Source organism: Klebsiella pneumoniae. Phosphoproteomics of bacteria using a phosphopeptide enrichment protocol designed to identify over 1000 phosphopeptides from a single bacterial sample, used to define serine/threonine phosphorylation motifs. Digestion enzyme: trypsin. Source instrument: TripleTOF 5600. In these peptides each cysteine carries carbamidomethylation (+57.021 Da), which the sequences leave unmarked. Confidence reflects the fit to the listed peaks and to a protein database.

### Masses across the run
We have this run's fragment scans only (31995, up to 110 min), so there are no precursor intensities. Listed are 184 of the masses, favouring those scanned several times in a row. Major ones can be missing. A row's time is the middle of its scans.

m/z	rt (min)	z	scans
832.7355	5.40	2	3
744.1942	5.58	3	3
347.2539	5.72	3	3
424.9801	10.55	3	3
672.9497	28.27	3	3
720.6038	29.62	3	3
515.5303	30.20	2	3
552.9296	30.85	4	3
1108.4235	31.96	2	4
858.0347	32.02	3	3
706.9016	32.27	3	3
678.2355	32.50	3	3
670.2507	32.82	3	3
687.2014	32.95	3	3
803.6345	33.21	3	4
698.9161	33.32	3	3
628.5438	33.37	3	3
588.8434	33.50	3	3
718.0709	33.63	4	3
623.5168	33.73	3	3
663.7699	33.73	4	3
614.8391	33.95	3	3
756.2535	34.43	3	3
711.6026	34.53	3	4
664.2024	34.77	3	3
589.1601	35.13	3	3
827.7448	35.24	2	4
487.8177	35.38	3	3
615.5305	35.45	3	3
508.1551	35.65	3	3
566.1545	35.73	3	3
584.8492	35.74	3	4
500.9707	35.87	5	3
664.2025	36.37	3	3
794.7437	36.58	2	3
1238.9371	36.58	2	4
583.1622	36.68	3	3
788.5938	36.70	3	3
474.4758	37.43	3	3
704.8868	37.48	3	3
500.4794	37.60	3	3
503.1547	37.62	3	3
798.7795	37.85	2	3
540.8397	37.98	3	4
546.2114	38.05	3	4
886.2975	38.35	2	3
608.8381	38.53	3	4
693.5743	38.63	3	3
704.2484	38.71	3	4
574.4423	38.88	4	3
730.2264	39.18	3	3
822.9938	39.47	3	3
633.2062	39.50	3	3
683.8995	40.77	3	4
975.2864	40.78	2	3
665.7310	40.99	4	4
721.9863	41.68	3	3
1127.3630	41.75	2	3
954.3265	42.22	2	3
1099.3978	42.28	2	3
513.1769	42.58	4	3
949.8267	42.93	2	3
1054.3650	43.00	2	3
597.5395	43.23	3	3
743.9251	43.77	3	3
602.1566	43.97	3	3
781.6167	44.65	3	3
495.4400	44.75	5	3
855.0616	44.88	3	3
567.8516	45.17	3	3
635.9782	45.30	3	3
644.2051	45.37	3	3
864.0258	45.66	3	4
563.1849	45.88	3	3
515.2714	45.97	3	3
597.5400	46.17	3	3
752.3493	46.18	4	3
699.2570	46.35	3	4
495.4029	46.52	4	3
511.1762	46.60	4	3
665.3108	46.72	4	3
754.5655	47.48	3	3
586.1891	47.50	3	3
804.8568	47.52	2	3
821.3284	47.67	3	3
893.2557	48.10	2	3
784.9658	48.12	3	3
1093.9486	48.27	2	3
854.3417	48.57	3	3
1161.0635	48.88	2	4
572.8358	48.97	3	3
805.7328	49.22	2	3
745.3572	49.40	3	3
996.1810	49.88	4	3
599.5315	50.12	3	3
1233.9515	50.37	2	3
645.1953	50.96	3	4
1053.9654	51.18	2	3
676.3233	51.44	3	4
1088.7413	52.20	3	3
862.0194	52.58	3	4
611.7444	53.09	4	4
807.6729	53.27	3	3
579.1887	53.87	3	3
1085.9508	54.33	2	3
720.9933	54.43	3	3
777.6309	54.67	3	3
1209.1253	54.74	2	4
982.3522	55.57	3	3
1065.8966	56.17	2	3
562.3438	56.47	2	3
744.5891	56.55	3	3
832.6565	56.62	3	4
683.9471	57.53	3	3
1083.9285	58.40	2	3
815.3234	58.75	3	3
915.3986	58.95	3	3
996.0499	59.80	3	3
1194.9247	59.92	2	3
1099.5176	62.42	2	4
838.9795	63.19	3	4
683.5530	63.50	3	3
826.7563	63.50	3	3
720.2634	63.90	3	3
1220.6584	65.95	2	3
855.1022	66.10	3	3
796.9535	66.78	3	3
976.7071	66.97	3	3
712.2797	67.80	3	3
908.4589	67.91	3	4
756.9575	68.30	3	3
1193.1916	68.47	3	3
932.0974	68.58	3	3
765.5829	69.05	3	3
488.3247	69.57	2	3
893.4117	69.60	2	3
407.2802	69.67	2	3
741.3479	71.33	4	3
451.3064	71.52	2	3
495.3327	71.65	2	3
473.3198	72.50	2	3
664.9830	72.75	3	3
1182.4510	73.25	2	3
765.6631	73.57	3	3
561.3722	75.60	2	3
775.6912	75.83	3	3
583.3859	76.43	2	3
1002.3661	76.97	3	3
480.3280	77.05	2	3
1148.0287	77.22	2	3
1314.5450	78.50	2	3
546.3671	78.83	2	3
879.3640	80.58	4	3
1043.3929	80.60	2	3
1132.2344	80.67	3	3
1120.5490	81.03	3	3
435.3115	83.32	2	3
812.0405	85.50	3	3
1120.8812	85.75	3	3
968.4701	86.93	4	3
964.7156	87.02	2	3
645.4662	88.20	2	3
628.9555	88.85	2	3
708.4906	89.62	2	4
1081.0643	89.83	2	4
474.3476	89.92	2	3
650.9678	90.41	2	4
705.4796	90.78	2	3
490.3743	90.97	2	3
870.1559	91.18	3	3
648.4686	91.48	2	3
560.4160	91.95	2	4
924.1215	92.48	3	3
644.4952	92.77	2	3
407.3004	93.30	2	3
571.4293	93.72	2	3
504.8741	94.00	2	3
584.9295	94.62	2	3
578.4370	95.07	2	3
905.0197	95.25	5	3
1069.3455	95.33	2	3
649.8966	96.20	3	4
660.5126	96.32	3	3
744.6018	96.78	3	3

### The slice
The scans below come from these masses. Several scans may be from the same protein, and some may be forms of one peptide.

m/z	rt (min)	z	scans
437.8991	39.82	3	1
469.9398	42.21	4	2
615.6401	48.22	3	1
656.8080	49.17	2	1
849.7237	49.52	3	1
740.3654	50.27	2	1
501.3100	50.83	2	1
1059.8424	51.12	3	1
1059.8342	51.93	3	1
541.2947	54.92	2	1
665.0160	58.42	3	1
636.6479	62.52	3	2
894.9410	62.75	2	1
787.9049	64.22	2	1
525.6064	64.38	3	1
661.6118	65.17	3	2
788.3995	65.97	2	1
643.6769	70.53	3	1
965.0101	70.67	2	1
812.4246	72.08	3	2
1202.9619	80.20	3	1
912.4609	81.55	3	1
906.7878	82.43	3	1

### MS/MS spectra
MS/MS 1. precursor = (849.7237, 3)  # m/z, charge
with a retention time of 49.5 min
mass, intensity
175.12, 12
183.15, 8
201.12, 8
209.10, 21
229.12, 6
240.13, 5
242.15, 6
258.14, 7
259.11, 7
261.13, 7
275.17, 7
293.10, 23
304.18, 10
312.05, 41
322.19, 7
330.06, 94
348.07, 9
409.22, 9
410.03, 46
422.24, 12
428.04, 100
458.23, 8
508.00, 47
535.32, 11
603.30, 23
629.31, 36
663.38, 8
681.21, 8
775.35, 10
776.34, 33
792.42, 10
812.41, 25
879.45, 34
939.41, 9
Explained peaks: b2 209.10, y2-17 258.14, y2 275.17, b3-18 304.18, b3 322.19, b4 409.22, y3 422.24, internal LSEQ 458.23, y4 535.32, b6 629.31, y5 663.38, b7 776.34, y6 792.42, y7 879.45, b8 939.41
Call: HAISGYM[Oxidation]YDENGSNLSEQLFQK (secure, 99%)
From: Thiol:disulfide interchange protein (dsbG_1, A0A377TN21)

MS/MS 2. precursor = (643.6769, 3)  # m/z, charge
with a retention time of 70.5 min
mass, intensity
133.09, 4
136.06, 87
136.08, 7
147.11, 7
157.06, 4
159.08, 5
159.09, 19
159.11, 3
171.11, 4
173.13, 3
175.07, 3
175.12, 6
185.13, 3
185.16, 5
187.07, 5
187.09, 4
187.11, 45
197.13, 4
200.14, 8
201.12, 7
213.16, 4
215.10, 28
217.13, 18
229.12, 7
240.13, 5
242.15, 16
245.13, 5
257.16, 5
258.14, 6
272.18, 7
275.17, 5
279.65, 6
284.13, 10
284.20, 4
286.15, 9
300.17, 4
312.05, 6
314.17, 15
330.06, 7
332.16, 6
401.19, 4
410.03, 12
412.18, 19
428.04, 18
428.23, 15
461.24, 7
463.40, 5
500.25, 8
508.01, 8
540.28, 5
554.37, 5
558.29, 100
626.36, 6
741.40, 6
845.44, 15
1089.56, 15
Explained peaks: y1 147.11, internal SS-18 157.06, internal GE-28 159.08, W immonium 159.09, internal SL-28 173.13, internal SS 175.07, internal GE 187.07, a2 187.11, internal VP 197.13, internal SL 201.12, b2 215.10, internal PF-28 217.13, internal LQ 242.15, internal PF 245.13, y2-18 257.16, y2-17 258.14, internal WL-28 272.18, y2 275.17, y5^2+ 279.65, internal PGE 284.13, internal VW 286.15, internal WL 300.17, b3 314.17, internal PFS 332.16, internal PGEQ 412.18, internal WLQ 428.23, y4 461.24, b4 500.25, y5-18 540.28, y5 558.29, b6 741.40, y8 845.44, y10 1089.56
Call: DVVWLQVPFSSLPGEQK (secure, 99%)
From: Glycine betaine ABC transporter substrate-binding protein (proX_1, A0A0W8ABX9)

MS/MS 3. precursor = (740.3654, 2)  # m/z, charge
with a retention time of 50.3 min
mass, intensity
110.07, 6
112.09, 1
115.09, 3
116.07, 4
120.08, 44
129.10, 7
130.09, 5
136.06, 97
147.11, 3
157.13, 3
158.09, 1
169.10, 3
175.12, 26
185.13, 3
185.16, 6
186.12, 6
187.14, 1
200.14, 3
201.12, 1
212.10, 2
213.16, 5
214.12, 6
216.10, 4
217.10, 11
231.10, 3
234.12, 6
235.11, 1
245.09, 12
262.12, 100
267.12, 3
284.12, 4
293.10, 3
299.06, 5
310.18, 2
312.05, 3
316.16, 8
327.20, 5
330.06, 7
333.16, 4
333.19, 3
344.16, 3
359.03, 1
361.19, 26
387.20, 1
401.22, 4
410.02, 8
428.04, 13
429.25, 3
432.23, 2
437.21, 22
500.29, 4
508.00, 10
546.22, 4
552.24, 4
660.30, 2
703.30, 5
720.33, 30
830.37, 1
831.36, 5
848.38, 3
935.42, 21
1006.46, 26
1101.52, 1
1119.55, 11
Explained peaks: R-17 immonium 112.09, F immonium 120.08, internal LA-28 157.13, y1-17 158.09, internal PA 169.10, y1 175.12, internal LA 185.13, internal VL-28 185.16, internal NV-28 186.12, internal VL 213.16, internal NV 214.12, internal SQ 216.10, a2 234.12, b2-17 245.09, b2 262.12, internal PAD 284.12, internal NVL 327.20, a3 333.19, b3-17 344.16, b3 361.19, y3 437.21, internal PADFD 546.22, y4 552.24, y6-17 703.30, y6 720.33, y7-17 831.36, y7 848.38, y8 935.42, y9 1006.46, y10 1119.55
Call: FNVLASQPADFDR (secure, 99%)
From: Ribose import binding protein RbsB (rbsB, A0AAW9V2H1)

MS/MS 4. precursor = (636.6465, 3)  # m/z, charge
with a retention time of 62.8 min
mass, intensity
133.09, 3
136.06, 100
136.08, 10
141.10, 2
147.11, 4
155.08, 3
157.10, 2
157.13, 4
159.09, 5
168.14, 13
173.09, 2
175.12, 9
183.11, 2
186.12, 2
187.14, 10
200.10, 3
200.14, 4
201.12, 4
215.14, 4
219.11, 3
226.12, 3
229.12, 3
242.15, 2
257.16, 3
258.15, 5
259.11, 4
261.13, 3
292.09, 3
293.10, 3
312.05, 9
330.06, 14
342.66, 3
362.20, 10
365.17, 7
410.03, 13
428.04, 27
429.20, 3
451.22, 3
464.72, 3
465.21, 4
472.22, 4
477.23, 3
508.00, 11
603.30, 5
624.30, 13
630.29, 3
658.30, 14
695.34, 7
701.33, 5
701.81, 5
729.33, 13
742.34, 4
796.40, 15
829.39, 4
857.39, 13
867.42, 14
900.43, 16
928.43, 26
Explained peaks: y1 147.11, W immonium 159.09, y3-17^2+ 173.09, y2-18 257.16, y2-17 258.15, y3 362.20, b6^2+ 365.17, b7^2+ 429.20, b8^2+ 464.72, b8^2+ iso1 465.21, b4 472.22, y4 477.23, y5 624.30, b5 658.30, y6 695.34, a6 701.33, b6 729.33, b7 857.39, y8 867.42, a8 900.43, b8 928.43
Call: DREAWAQAIATAFDSQK (secure, 99%)
From: Outer membrane lipoprotein (NCTC9645_03286, A0A2X3FJJ9)

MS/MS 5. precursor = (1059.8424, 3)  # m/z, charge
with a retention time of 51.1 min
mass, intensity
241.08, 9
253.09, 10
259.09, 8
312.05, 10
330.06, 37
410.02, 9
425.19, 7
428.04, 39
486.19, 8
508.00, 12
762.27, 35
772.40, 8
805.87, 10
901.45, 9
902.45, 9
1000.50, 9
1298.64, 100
Explained peaks: b3 425.19, y7 772.40, y8 901.45, y8 iso1 902.45, y12 1298.64
Call: TWHVTYGGYTSDTQPALPSNVELNNGAQR via the M+1 peak (uncertain, 60%)
From: Outer-membrane lipoprotein LolB (lolB, A6TAP1), if the peptide is right

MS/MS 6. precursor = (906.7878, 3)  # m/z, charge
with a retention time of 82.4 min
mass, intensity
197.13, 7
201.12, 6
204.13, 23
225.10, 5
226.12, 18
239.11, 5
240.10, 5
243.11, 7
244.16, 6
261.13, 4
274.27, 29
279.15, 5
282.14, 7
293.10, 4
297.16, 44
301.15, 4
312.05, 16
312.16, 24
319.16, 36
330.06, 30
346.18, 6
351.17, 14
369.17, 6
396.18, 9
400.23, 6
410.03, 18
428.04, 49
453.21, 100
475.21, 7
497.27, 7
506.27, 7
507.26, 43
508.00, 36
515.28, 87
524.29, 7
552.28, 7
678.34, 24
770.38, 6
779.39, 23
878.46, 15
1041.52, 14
Explained peaks: internal PV 197.13, internal TV 201.12, y2 204.13, internal HT 239.11, internal ANG 243.11, b3 282.14, y3-18 301.15, internal PVD 312.16, y3 319.16, internal PVDG 369.17, b4 396.18, y4-18 400.23, b5 453.21, y5-18 497.27, y5 515.28, b6 552.28, y6 678.34, y7 779.39, y8 878.46, y9 1041.52
Call: [Gln->pyro-Glu]-QVANGVVDAFVHTVEQYVTYPVDGK (probable, 90%)
From: NADH-dependent alcohol dehydrogenase (B5L96_16165, A0A422ZNB8)

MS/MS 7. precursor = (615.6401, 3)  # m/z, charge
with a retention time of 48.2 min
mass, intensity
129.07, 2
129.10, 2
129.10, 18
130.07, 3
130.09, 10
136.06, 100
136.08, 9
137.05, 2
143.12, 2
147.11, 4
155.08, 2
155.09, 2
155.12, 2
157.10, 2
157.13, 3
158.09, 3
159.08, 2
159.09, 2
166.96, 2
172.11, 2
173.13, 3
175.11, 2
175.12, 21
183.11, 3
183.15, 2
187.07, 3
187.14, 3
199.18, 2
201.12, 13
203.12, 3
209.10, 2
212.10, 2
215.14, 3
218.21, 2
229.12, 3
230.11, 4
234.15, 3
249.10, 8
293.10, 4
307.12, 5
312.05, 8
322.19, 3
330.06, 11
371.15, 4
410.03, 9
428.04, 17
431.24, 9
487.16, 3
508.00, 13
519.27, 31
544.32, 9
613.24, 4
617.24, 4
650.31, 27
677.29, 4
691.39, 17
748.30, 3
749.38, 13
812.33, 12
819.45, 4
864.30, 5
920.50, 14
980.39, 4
Explained peaks: y1-17 158.09, y1 175.12, b2 209.10, b5^2+ 307.12, b6^2+ 371.15, y3 431.24, y4 544.32, b5 613.24, y5 691.39, b7 812.33, y6 819.45, y7 920.50
Call: HAM[Oxidation]QEQALTQFLQQR (secure, 99%)
From: Transcriptional regulator TetR family (NCTC9601_00617, A0A2X3FRD2)

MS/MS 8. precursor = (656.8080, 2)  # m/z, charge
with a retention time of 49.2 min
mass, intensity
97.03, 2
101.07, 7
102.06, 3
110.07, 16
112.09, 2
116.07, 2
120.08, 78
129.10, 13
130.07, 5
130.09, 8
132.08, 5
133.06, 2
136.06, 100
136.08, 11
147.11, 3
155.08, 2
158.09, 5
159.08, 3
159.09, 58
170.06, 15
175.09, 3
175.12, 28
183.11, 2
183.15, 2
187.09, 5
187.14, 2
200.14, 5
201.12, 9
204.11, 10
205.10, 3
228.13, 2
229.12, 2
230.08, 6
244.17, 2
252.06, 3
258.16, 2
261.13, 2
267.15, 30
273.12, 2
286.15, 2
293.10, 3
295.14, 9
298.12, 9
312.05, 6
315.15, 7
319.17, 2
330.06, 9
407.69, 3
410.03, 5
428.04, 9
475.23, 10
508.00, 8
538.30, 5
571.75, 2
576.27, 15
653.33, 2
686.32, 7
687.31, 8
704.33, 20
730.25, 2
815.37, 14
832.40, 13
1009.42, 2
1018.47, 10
Explained peaks: Q immonium 101.07, R-17 immonium 112.09, F immonium 120.08, y1-17 158.09, internal TG 159.08, W immonium 159.09, y1 175.12, a2 267.15, y2-17 273.12, b2 295.14, internal WQ 315.15, y7-18^2+ 407.69, y4 475.23, y5 576.27, y6-18 686.32, y6-17 687.31, y6 704.33, y7-17 815.37, y7 832.40, y8 1018.47
Call: FFWQQTGQDR (secure, 99%)
From: Outer-membrane lipoprotein LolB (lolB, A6TAP1)

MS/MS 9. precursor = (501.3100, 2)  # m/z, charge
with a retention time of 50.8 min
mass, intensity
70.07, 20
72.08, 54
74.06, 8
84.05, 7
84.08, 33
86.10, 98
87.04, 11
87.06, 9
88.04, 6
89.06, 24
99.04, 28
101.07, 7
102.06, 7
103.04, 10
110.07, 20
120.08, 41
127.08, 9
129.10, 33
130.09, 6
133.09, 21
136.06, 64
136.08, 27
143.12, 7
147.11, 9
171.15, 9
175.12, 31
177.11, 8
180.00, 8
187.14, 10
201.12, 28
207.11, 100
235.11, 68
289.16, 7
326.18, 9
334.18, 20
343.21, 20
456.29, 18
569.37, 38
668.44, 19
Explained peaks: P immonium 70.07, V immonium 72.08, L/I immonium 86.10, F immonium 120.08, y1 175.12, a2 207.11, b2 235.11, y3-17 326.18, b3 334.18, y3 343.21, y4 456.29, y5 569.37, y6 668.44
Call: SFVVIIPAR (secure, 99%)
From: 3-deoxy-manno-octulosonate cytidylyltransferase (kdsB, A6T710)

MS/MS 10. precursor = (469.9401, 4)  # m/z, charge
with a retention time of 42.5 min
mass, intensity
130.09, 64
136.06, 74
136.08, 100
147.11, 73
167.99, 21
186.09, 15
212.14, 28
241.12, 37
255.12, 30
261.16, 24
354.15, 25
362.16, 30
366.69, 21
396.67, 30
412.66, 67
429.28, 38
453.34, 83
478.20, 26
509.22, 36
Explained peaks: nothing assigned
Call: no confident match

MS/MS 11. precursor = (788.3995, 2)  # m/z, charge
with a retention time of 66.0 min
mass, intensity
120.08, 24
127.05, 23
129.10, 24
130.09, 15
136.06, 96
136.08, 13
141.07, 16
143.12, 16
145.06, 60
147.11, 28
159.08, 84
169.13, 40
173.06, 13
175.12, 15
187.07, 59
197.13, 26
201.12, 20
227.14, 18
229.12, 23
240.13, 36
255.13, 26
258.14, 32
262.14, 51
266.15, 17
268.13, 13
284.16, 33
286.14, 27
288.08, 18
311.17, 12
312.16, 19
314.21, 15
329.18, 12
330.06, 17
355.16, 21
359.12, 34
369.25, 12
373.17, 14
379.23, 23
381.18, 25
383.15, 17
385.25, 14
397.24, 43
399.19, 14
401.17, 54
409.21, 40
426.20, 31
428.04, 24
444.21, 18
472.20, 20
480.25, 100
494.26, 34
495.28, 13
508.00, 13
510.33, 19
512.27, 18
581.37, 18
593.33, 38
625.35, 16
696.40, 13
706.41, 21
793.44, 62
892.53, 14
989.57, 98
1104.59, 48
Explained peaks: F immonium 120.08, y1-18 129.10, y1-17 130.09, y1 147.11, a2 159.08, b2 187.07, y2 262.14, internal PVS-18 266.15, internal PVS 284.16, internal N[Deamidated]GI 286.14, internal DPV 312.16, internal SLI 314.21, b4 359.12, internal SLIA 385.25, internal PVSL 397.24, internal DPVS 399.19, internal N[Deamidated]GID 401.17, y3 409.21, a5 444.21, b5 472.20, y4 480.25, y9^2+ 495.28, internal PVSLI 510.33, internal PVSLIA 581.37, y5 593.33, y6 706.41, y7 793.44, y9 989.57, y10 1104.59
Call: DAN[Deamidated]GIDPVSLIAFDK (secure, 98%)
From: Large ribosomal subunit protein uL4 (rplD, A6TEX1)

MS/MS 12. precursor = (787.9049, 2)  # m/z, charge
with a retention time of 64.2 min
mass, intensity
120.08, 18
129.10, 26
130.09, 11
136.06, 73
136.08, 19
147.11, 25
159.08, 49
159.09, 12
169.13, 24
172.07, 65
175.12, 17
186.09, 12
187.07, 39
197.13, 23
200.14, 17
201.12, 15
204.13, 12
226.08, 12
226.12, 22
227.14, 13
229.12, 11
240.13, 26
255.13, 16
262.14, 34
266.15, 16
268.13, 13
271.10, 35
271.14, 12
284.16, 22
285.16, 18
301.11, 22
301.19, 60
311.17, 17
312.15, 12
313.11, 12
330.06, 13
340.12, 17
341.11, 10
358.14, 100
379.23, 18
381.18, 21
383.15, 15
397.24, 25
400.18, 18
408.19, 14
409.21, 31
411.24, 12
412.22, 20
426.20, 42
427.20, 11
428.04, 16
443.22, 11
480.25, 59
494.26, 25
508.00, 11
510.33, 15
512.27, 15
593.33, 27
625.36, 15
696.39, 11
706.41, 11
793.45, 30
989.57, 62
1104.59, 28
Relative to scan 11, this peptide measures about 0.99 Da lighter. The peaks in common include that scan's y2, y3, y4, y5, y6, y7, y9 and y10. Shifted by that mass: scan 11's b4 to 358.14.
Explained peaks: F immonium 120.08, y1-18 129.10, y1-17 130.09, y1 147.11, a2 159.08, b2 187.07, y2 262.14, internal PVS-18 266.15, internal PVS 284.16, internal NGI 285.16, b3 301.11, internal DPV 312.15, b4-18 340.12, b4-17 341.11, b4 358.14, internal PVSL 397.24, internal NGID 400.18, y3 409.21, y4 480.25, internal PVSLI 510.33, y5 593.33, y6 706.41, y7 793.45, y9 989.57, y10 1104.59
Call: DANGIDPVSLIAFDK (secure, 99%)
From: Large ribosomal subunit protein uL4 (rplD, A6TEX1)

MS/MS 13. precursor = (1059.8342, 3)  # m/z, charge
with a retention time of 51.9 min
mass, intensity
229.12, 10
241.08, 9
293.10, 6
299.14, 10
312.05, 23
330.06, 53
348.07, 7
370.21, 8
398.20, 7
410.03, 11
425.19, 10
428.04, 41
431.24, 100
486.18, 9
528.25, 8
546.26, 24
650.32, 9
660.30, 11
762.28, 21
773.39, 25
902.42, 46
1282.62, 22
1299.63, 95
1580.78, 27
Explained peaks: internal VE 229.12, internal PSN 299.14, internal TQPA 398.20, b3 425.19, y4 431.24, y5 546.26, y12^2+ 650.32, y6 660.30, y7 773.39, b8 902.42, y12-17 1282.62, y12 1299.63
Call: TWHVTYGGYTSDTQPALPSNVELNN[Deamidated]GAQR (probable, 90%)
From: Outer-membrane lipoprotein LolB (lolB, A6TAP1)

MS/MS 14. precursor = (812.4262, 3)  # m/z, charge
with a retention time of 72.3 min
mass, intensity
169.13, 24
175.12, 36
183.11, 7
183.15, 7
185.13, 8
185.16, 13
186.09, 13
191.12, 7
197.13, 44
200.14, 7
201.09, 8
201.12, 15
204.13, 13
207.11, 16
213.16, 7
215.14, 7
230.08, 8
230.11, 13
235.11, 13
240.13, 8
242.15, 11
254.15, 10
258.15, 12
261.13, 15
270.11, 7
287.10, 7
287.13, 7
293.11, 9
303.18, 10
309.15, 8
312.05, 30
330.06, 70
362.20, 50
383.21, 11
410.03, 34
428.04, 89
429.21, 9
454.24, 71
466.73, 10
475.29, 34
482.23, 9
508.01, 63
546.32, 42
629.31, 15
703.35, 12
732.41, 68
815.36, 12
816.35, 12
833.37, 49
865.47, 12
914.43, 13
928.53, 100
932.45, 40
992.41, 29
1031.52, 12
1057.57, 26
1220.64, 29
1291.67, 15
Explained peaks: internal PV-28 169.13, internal IA 185.13, internal VI-28 185.16, internal QG 186.09, internal PV 197.13, y2 204.13, internal AY-28 207.11, internal VI 213.16, b2 230.11, internal AY 235.11, internal AIG 242.15, b3-17 270.11, b3 287.13, y4 362.20, internal PVW 383.21, b5 429.21, internal PVWA 454.24, y5 475.29, b6-18 482.23, y6 546.32, b7-18 629.31, y7 732.41, b9-18 815.36, b9-17 816.35, b9 833.37, b10-18 914.43, y9 928.53, b10 932.45, b11 1031.52, y10 1057.57, y11 1220.64, y12 1291.67
Call: TQGAAAFEGVVIAYEPVWAIGTGK (secure, 99%)
From: a variant or close relative of Triosephosphate isomerase (tpiA, Q7X222)

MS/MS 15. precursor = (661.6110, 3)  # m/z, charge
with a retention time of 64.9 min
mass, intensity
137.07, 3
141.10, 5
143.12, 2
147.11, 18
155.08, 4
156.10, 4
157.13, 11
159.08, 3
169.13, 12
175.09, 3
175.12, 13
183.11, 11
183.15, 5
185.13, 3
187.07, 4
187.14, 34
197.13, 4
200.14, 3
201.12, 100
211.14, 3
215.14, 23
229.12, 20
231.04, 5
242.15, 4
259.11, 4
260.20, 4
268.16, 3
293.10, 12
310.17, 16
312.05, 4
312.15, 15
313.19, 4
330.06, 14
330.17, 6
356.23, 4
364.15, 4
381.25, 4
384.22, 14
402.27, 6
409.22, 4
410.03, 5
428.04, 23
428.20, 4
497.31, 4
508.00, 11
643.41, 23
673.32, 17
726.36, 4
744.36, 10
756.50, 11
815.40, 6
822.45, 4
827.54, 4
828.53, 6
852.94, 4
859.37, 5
Explained peaks: nothing assigned
Call: no confident match

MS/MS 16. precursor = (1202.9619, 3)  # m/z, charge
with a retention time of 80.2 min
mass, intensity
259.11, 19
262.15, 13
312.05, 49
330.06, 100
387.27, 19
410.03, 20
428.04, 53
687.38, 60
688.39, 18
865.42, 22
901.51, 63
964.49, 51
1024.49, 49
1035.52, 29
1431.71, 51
Explained peaks: y3 387.27, y6 687.38, b8 865.42, y8 901.51, b9 964.49, b10 1035.52, y13 1431.71
Call: IHSQDNVAVALTDIAAGSVVTIDNDSVTLGQDIVR (uncertain, 60%)
From: Altronate dehydratase (GJJ08_003100, A0A6G1XQK8), if the peptide is right

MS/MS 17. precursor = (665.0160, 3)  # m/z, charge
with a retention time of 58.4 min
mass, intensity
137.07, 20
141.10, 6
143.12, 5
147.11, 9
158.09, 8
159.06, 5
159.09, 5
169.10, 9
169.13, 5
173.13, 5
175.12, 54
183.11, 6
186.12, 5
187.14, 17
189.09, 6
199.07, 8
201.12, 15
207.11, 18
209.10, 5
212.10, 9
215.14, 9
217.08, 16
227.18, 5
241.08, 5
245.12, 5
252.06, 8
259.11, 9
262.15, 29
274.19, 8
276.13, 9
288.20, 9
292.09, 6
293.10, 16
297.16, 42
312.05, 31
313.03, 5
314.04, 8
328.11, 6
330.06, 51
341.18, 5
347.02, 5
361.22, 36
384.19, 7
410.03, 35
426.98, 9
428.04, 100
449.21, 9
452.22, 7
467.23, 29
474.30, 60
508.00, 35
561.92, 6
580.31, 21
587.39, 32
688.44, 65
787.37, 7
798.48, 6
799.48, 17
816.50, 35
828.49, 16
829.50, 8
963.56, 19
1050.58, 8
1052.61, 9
Explained peaks: a2 141.10, y1-17 158.09, b2 169.10, internal IS-28 173.13, y1 175.12, internal IS-18 183.11, internal TI-28 187.14, internal ST 189.09, internal SE-18 199.07, internal IS 201.12, internal TI 215.14, internal SE 217.08, internal LL 227.18, y2-17 245.12, y2 262.15, internal FQ 276.13, b3 297.16, y3 361.22, b4 384.19, b5-18 467.23, y4 474.30, b6-18 580.31, y5 587.39, y6 688.44, y7-18 798.48, y7 816.50, y8 963.56
Call: PAQSTISEESFQTLLVSR (secure, 99%)
From: Glycine betaine ABC transporter substrate-binding protein (proX_1, A0A0W8ABX9)

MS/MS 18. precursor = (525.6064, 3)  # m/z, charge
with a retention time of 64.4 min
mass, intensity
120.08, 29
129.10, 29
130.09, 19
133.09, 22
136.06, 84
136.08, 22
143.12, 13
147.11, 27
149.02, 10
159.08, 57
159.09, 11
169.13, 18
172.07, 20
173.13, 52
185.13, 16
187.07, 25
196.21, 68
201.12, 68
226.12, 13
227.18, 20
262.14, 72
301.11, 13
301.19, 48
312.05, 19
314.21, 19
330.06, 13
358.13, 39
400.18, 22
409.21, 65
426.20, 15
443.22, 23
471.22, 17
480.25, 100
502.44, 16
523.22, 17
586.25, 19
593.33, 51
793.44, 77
The same neutral mass as scan 12, in a different charge state and at about the same time. The peaks in common include scan 12's b3, b4, y1, y2, y3, y4, y5 and y7.
Explained peaks: F immonium 120.08, y1-18 129.10, y1-17 130.09, y1 147.11, a2 159.08, internal NG 172.07, internal SL-28 173.13, internal IA 185.13, b2 187.07, internal SL 201.12, internal LI 227.18, y2 262.14, b3 301.11, internal SLI 314.21, b4 358.13, internal NGID 400.18, y3 409.21, a5 443.22, b5 471.22, y4 480.25, b6 586.25, y5 593.33, y7 793.44
Call: DANGIDPVSLIAFDK (secure, 99%)
From: Large ribosomal subunit protein uL4 (rplD, A6TEX1)

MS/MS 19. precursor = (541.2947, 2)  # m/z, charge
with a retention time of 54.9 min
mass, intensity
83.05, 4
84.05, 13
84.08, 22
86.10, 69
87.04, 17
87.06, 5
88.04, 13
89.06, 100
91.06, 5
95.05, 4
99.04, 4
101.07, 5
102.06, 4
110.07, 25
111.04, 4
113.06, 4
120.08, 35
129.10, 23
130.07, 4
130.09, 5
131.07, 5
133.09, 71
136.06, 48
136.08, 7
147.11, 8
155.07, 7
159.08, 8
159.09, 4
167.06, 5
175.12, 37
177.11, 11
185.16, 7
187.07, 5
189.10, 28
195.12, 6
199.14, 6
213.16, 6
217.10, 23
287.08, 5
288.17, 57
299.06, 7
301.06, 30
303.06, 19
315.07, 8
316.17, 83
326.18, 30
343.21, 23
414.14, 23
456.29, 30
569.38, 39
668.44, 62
Compared with scan 9, this peptide measures about 79.97 Da heavier. Shared peaks include that scan's y1, y3, y4, y5 and y6. Shifted by that mass: scan 9's b2 to 315.07, b3 to 414.14.
Explained peaks: L/I immonium 86.10, F immonium 120.08, y1 175.12, internal VI-28 185.16, internal VV 199.14, internal VI 213.16, b2-98 217.10, a2 287.08, b2 315.07, b3-98 316.17, y3-17 326.18, y3 343.21, b3 414.14, y4 456.29, y5 569.38, y6 668.44
Call: S[Phospho]FVVIIPAR (secure, 99%)
From: 3-deoxy-manno-octulosonate cytidylyltransferase (kdsB, A6T710)

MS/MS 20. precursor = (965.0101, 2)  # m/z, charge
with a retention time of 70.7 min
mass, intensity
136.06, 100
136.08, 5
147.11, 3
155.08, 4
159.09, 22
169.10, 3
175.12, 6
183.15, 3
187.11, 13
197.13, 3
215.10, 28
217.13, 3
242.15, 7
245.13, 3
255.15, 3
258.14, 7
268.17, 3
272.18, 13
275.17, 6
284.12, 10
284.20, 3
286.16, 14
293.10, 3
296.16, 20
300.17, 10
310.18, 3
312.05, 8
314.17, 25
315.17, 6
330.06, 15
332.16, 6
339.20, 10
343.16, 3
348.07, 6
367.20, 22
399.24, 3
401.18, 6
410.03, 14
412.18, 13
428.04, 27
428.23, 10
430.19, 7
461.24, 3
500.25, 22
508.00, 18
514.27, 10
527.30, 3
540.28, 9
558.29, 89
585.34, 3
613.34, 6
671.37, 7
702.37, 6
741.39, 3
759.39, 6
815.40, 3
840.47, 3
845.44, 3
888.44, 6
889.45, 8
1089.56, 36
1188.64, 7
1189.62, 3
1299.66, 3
The same neutral mass as scan 2, in a different charge state and at about the same time. Recurring here: scan 2's b4, b6, y1, y2, y4, y5, y8 and y10.
Explained peaks: y1 147.11, internal PG 155.08, W immonium 159.09, a2 187.11, internal VP 197.13, b2 215.10, internal PF-28 217.13, internal LQ 242.15, internal PF 245.13, y2-17 258.14, internal LPG 268.17, internal WL-28 272.18, y2 275.17, internal PGE 284.12, internal VW 286.16, b3-18 296.16, internal WL 300.17, b3 314.17, internal PFS 332.16, internal PGEQ 412.18, internal WLQ 428.23, y4 461.24, b4 500.25, internal VWLQ 527.30, y5-18 540.28, y5 558.29, a5 585.34, b5 613.34, y6 671.37, b6 741.39, b7 840.47, y8 845.44, y10 1089.56, y11 1188.64, y12-17 1299.66
Call: DVVWLQVPFSSLPGEQK (secure, 99%)
From: Glycine betaine ABC transporter substrate-binding protein (proX_1, A0A0W8ABX9)

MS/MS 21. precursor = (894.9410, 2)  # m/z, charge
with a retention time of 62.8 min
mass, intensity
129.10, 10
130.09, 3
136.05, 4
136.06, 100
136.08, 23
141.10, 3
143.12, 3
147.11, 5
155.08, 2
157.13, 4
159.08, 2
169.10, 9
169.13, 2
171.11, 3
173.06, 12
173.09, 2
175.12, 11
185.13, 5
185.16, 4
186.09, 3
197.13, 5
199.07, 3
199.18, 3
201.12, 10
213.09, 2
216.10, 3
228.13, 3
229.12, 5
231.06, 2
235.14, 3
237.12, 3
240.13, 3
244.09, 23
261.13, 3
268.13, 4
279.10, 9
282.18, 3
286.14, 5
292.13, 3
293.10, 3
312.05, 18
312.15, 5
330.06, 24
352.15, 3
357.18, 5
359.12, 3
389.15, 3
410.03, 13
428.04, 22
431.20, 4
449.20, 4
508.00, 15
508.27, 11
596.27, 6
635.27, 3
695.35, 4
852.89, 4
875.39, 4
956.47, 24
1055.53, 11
Explained peaks: y1-18 129.10, y1-17 130.09, Y immonium 136.08, y1 147.11, b2 173.06, a3 216.10, b3 244.09, internal PST-18 268.13, internal PST 286.14, internal GAY 292.13, internal PSTY 449.20, y4 508.27, internal PSTYF 596.27, b6 635.27, y8 956.47, y9 1055.53
Call: DGAYDLVVPSTYFVDK (probable, 90%)
From: Spermidine/putrescine transport system permease protein PotC (potD, A0A377W629)

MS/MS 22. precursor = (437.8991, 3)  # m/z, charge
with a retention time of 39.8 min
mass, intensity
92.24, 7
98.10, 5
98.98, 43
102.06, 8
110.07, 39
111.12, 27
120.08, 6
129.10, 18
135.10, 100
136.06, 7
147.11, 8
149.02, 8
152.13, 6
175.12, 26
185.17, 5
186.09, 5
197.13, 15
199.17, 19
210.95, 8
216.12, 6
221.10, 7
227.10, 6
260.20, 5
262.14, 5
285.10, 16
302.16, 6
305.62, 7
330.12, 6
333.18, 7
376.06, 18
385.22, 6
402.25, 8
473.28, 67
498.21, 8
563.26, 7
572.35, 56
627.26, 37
Explained peaks: E immonium 102.06, H immonium 110.07, y1 175.12, internal AN 186.09, b2-64 221.10, b2 285.10, b5-17^2+ 305.62, y3-17 385.22, y3 402.25, y4 473.28, b4 498.21, b5-64 563.26, y5 572.35, b5 627.26
Call: HM[Oxidation]VNELVANLR (secure, 99%)
From: Triosephosphate isomerase (tpiA, Q7X222)

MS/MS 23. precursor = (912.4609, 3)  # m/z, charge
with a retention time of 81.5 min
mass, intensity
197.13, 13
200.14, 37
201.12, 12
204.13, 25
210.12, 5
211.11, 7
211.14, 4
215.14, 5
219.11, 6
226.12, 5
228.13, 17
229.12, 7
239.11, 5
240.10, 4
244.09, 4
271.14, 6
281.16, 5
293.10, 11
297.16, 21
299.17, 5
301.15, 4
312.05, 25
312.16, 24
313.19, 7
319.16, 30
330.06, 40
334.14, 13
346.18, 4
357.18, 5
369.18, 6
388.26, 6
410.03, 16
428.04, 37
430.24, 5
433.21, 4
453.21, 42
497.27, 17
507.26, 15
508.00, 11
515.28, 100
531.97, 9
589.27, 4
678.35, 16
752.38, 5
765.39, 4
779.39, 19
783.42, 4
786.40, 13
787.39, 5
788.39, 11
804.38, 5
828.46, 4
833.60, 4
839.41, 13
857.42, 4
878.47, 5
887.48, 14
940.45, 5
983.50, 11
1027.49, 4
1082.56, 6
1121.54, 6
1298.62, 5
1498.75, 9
Against scan 6, this peptide measures about 17.02 Da heavier. Shared peaks include that scan's y2, y3, y5, y6, y7 and y8. Moved by the same mass: scan 6's b3 to 299.17.
Explained peaks: internal PV 197.13, a2 200.14, internal TV 201.12, y2 204.13, b2-18 210.12, b2-17 211.11, internal AF 219.11, b2 228.13, internal VE 229.12, internal HT 239.11, internal NGV 271.14, b3-18 281.16, b3 299.17, y3-18 301.15, internal PVD 312.16, y3 319.16, internal DAF 334.14, internal VEQ 357.18, internal PVDG 369.18, internal VDAF 433.21, b5-17 453.21, y5-18 497.27, y5 515.28, y6 678.35, b8-18 765.39, y7 779.39, b16-17^2+ 839.41, y8 878.47, b10-18 983.50, b11-18 1082.56, y11 1298.62, y13 1498.75
Call: QVANGVVDAFVHTVEQYVTYPVDGK (probable, 90%)
From: NADH-dependent alcohol dehydrogenase (B5L96_16165, A0A422ZNB8)

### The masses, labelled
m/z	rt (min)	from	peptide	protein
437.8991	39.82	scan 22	HM[Oxidation]VNELVANLR	tpiA
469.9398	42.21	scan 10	unassigned	-
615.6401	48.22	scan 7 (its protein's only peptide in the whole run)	HAM[Oxidation]QEQALTQFLQQR	Transcriptional regulator TetR family (A0A2X3FRD2) (rests on one peptide)
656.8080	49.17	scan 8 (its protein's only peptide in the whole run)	FFWQQTGQDR	lolB (rests on one peptide)
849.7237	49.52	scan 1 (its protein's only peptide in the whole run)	HAISGYM[Oxidation]YDENGSNLSEQLFQK	Thiol:disulfide interchange protein (A0A377TN21) (rests on one peptide)
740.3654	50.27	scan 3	FNVLASQPADFDR	rbsB
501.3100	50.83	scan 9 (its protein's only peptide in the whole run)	SFVVIIPAR	kdsB (rests on one peptide)
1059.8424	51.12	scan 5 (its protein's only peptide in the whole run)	TWHVTYGGYTSDTQPALPSNVELNNGAQR via the M+1 peak (uncertain)	lolB, if the peptide is right (rests on one peptide)
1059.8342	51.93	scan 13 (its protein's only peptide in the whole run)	TWHVTYGGYTSDTQPALPSNVELNN[Deamidated]GAQR	lolB (rests on one peptide)
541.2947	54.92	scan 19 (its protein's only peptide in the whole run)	S[Phospho]FVVIIPAR	kdsB (rests on one peptide)
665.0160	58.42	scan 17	PAQSTISEESFQTLLVSR	Glycine betaine ABC transporter substrate-binding protein (A0A0W8ABX9)
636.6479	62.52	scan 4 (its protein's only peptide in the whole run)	DREAWAQAIATAFDSQK	Outer membrane lipoprotein (A0A2X3FJJ9) (rests on one peptide)
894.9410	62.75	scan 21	DGAYDLVVPSTYFVDK	potD
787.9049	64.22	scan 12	DANGIDPVSLIAFDK	rplD
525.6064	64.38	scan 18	DANGIDPVSLIAFDK	rplD
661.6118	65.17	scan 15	unassigned	-
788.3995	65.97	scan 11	DAN[Deamidated]GIDPVSLIAFDK	rplD
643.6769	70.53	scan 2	DVVWLQVPFSSLPGEQK	Glycine betaine ABC transporter substrate-binding protein (A0A0W8ABX9)
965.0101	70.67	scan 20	DVVWLQVPFSSLPGEQK	Glycine betaine ABC transporter substrate-binding protein (A0A0W8ABX9)
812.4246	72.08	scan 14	TQGAAAFEGVVIAYEPVWAIGTGK	a variant or close relative of tpiA
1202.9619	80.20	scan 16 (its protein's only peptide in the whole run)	IHSQDNVAVALTDIAAGSVVTIDNDSVTLGQDIVR (uncertain)	Altronate dehydratase (A0A6G1XQK8), if the peptide is right (rests on one peptide)
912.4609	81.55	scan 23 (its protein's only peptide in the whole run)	QVANGVVDAFVHTVEQYVTYPVDGK	NADH-dependent alcohol dehydrogenase (A0A422ZNB8) (rests on one peptide)
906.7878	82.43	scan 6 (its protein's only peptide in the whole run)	[Gln->pyro-Glu]-QVANGVVDAFVHTVEQYVTYPVDGK	NADH-dependent alcohol dehydrogenase (A0A422ZNB8) (rests on one peptide)

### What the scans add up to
- Scans 2, 17 and 20: 2 peptides of Glycine betaine ABC transporter substrate-binding protein (proX_1, A0A0W8ABX9). These scans cover residues 34-51 and 224-240 of its 332 residues.
- Scans 8 and 13: 2 peptides of Outer-membrane lipoprotein LolB (lolB, A6TAP1). These scans cover residues 67-76 and 164-192 of its 203 residues. Scan 5 may belong here too.
- Scans 14 and 22: 2 peptides of Triosephosphate isomerase (tpiA, Q7X222) or of its close relatives.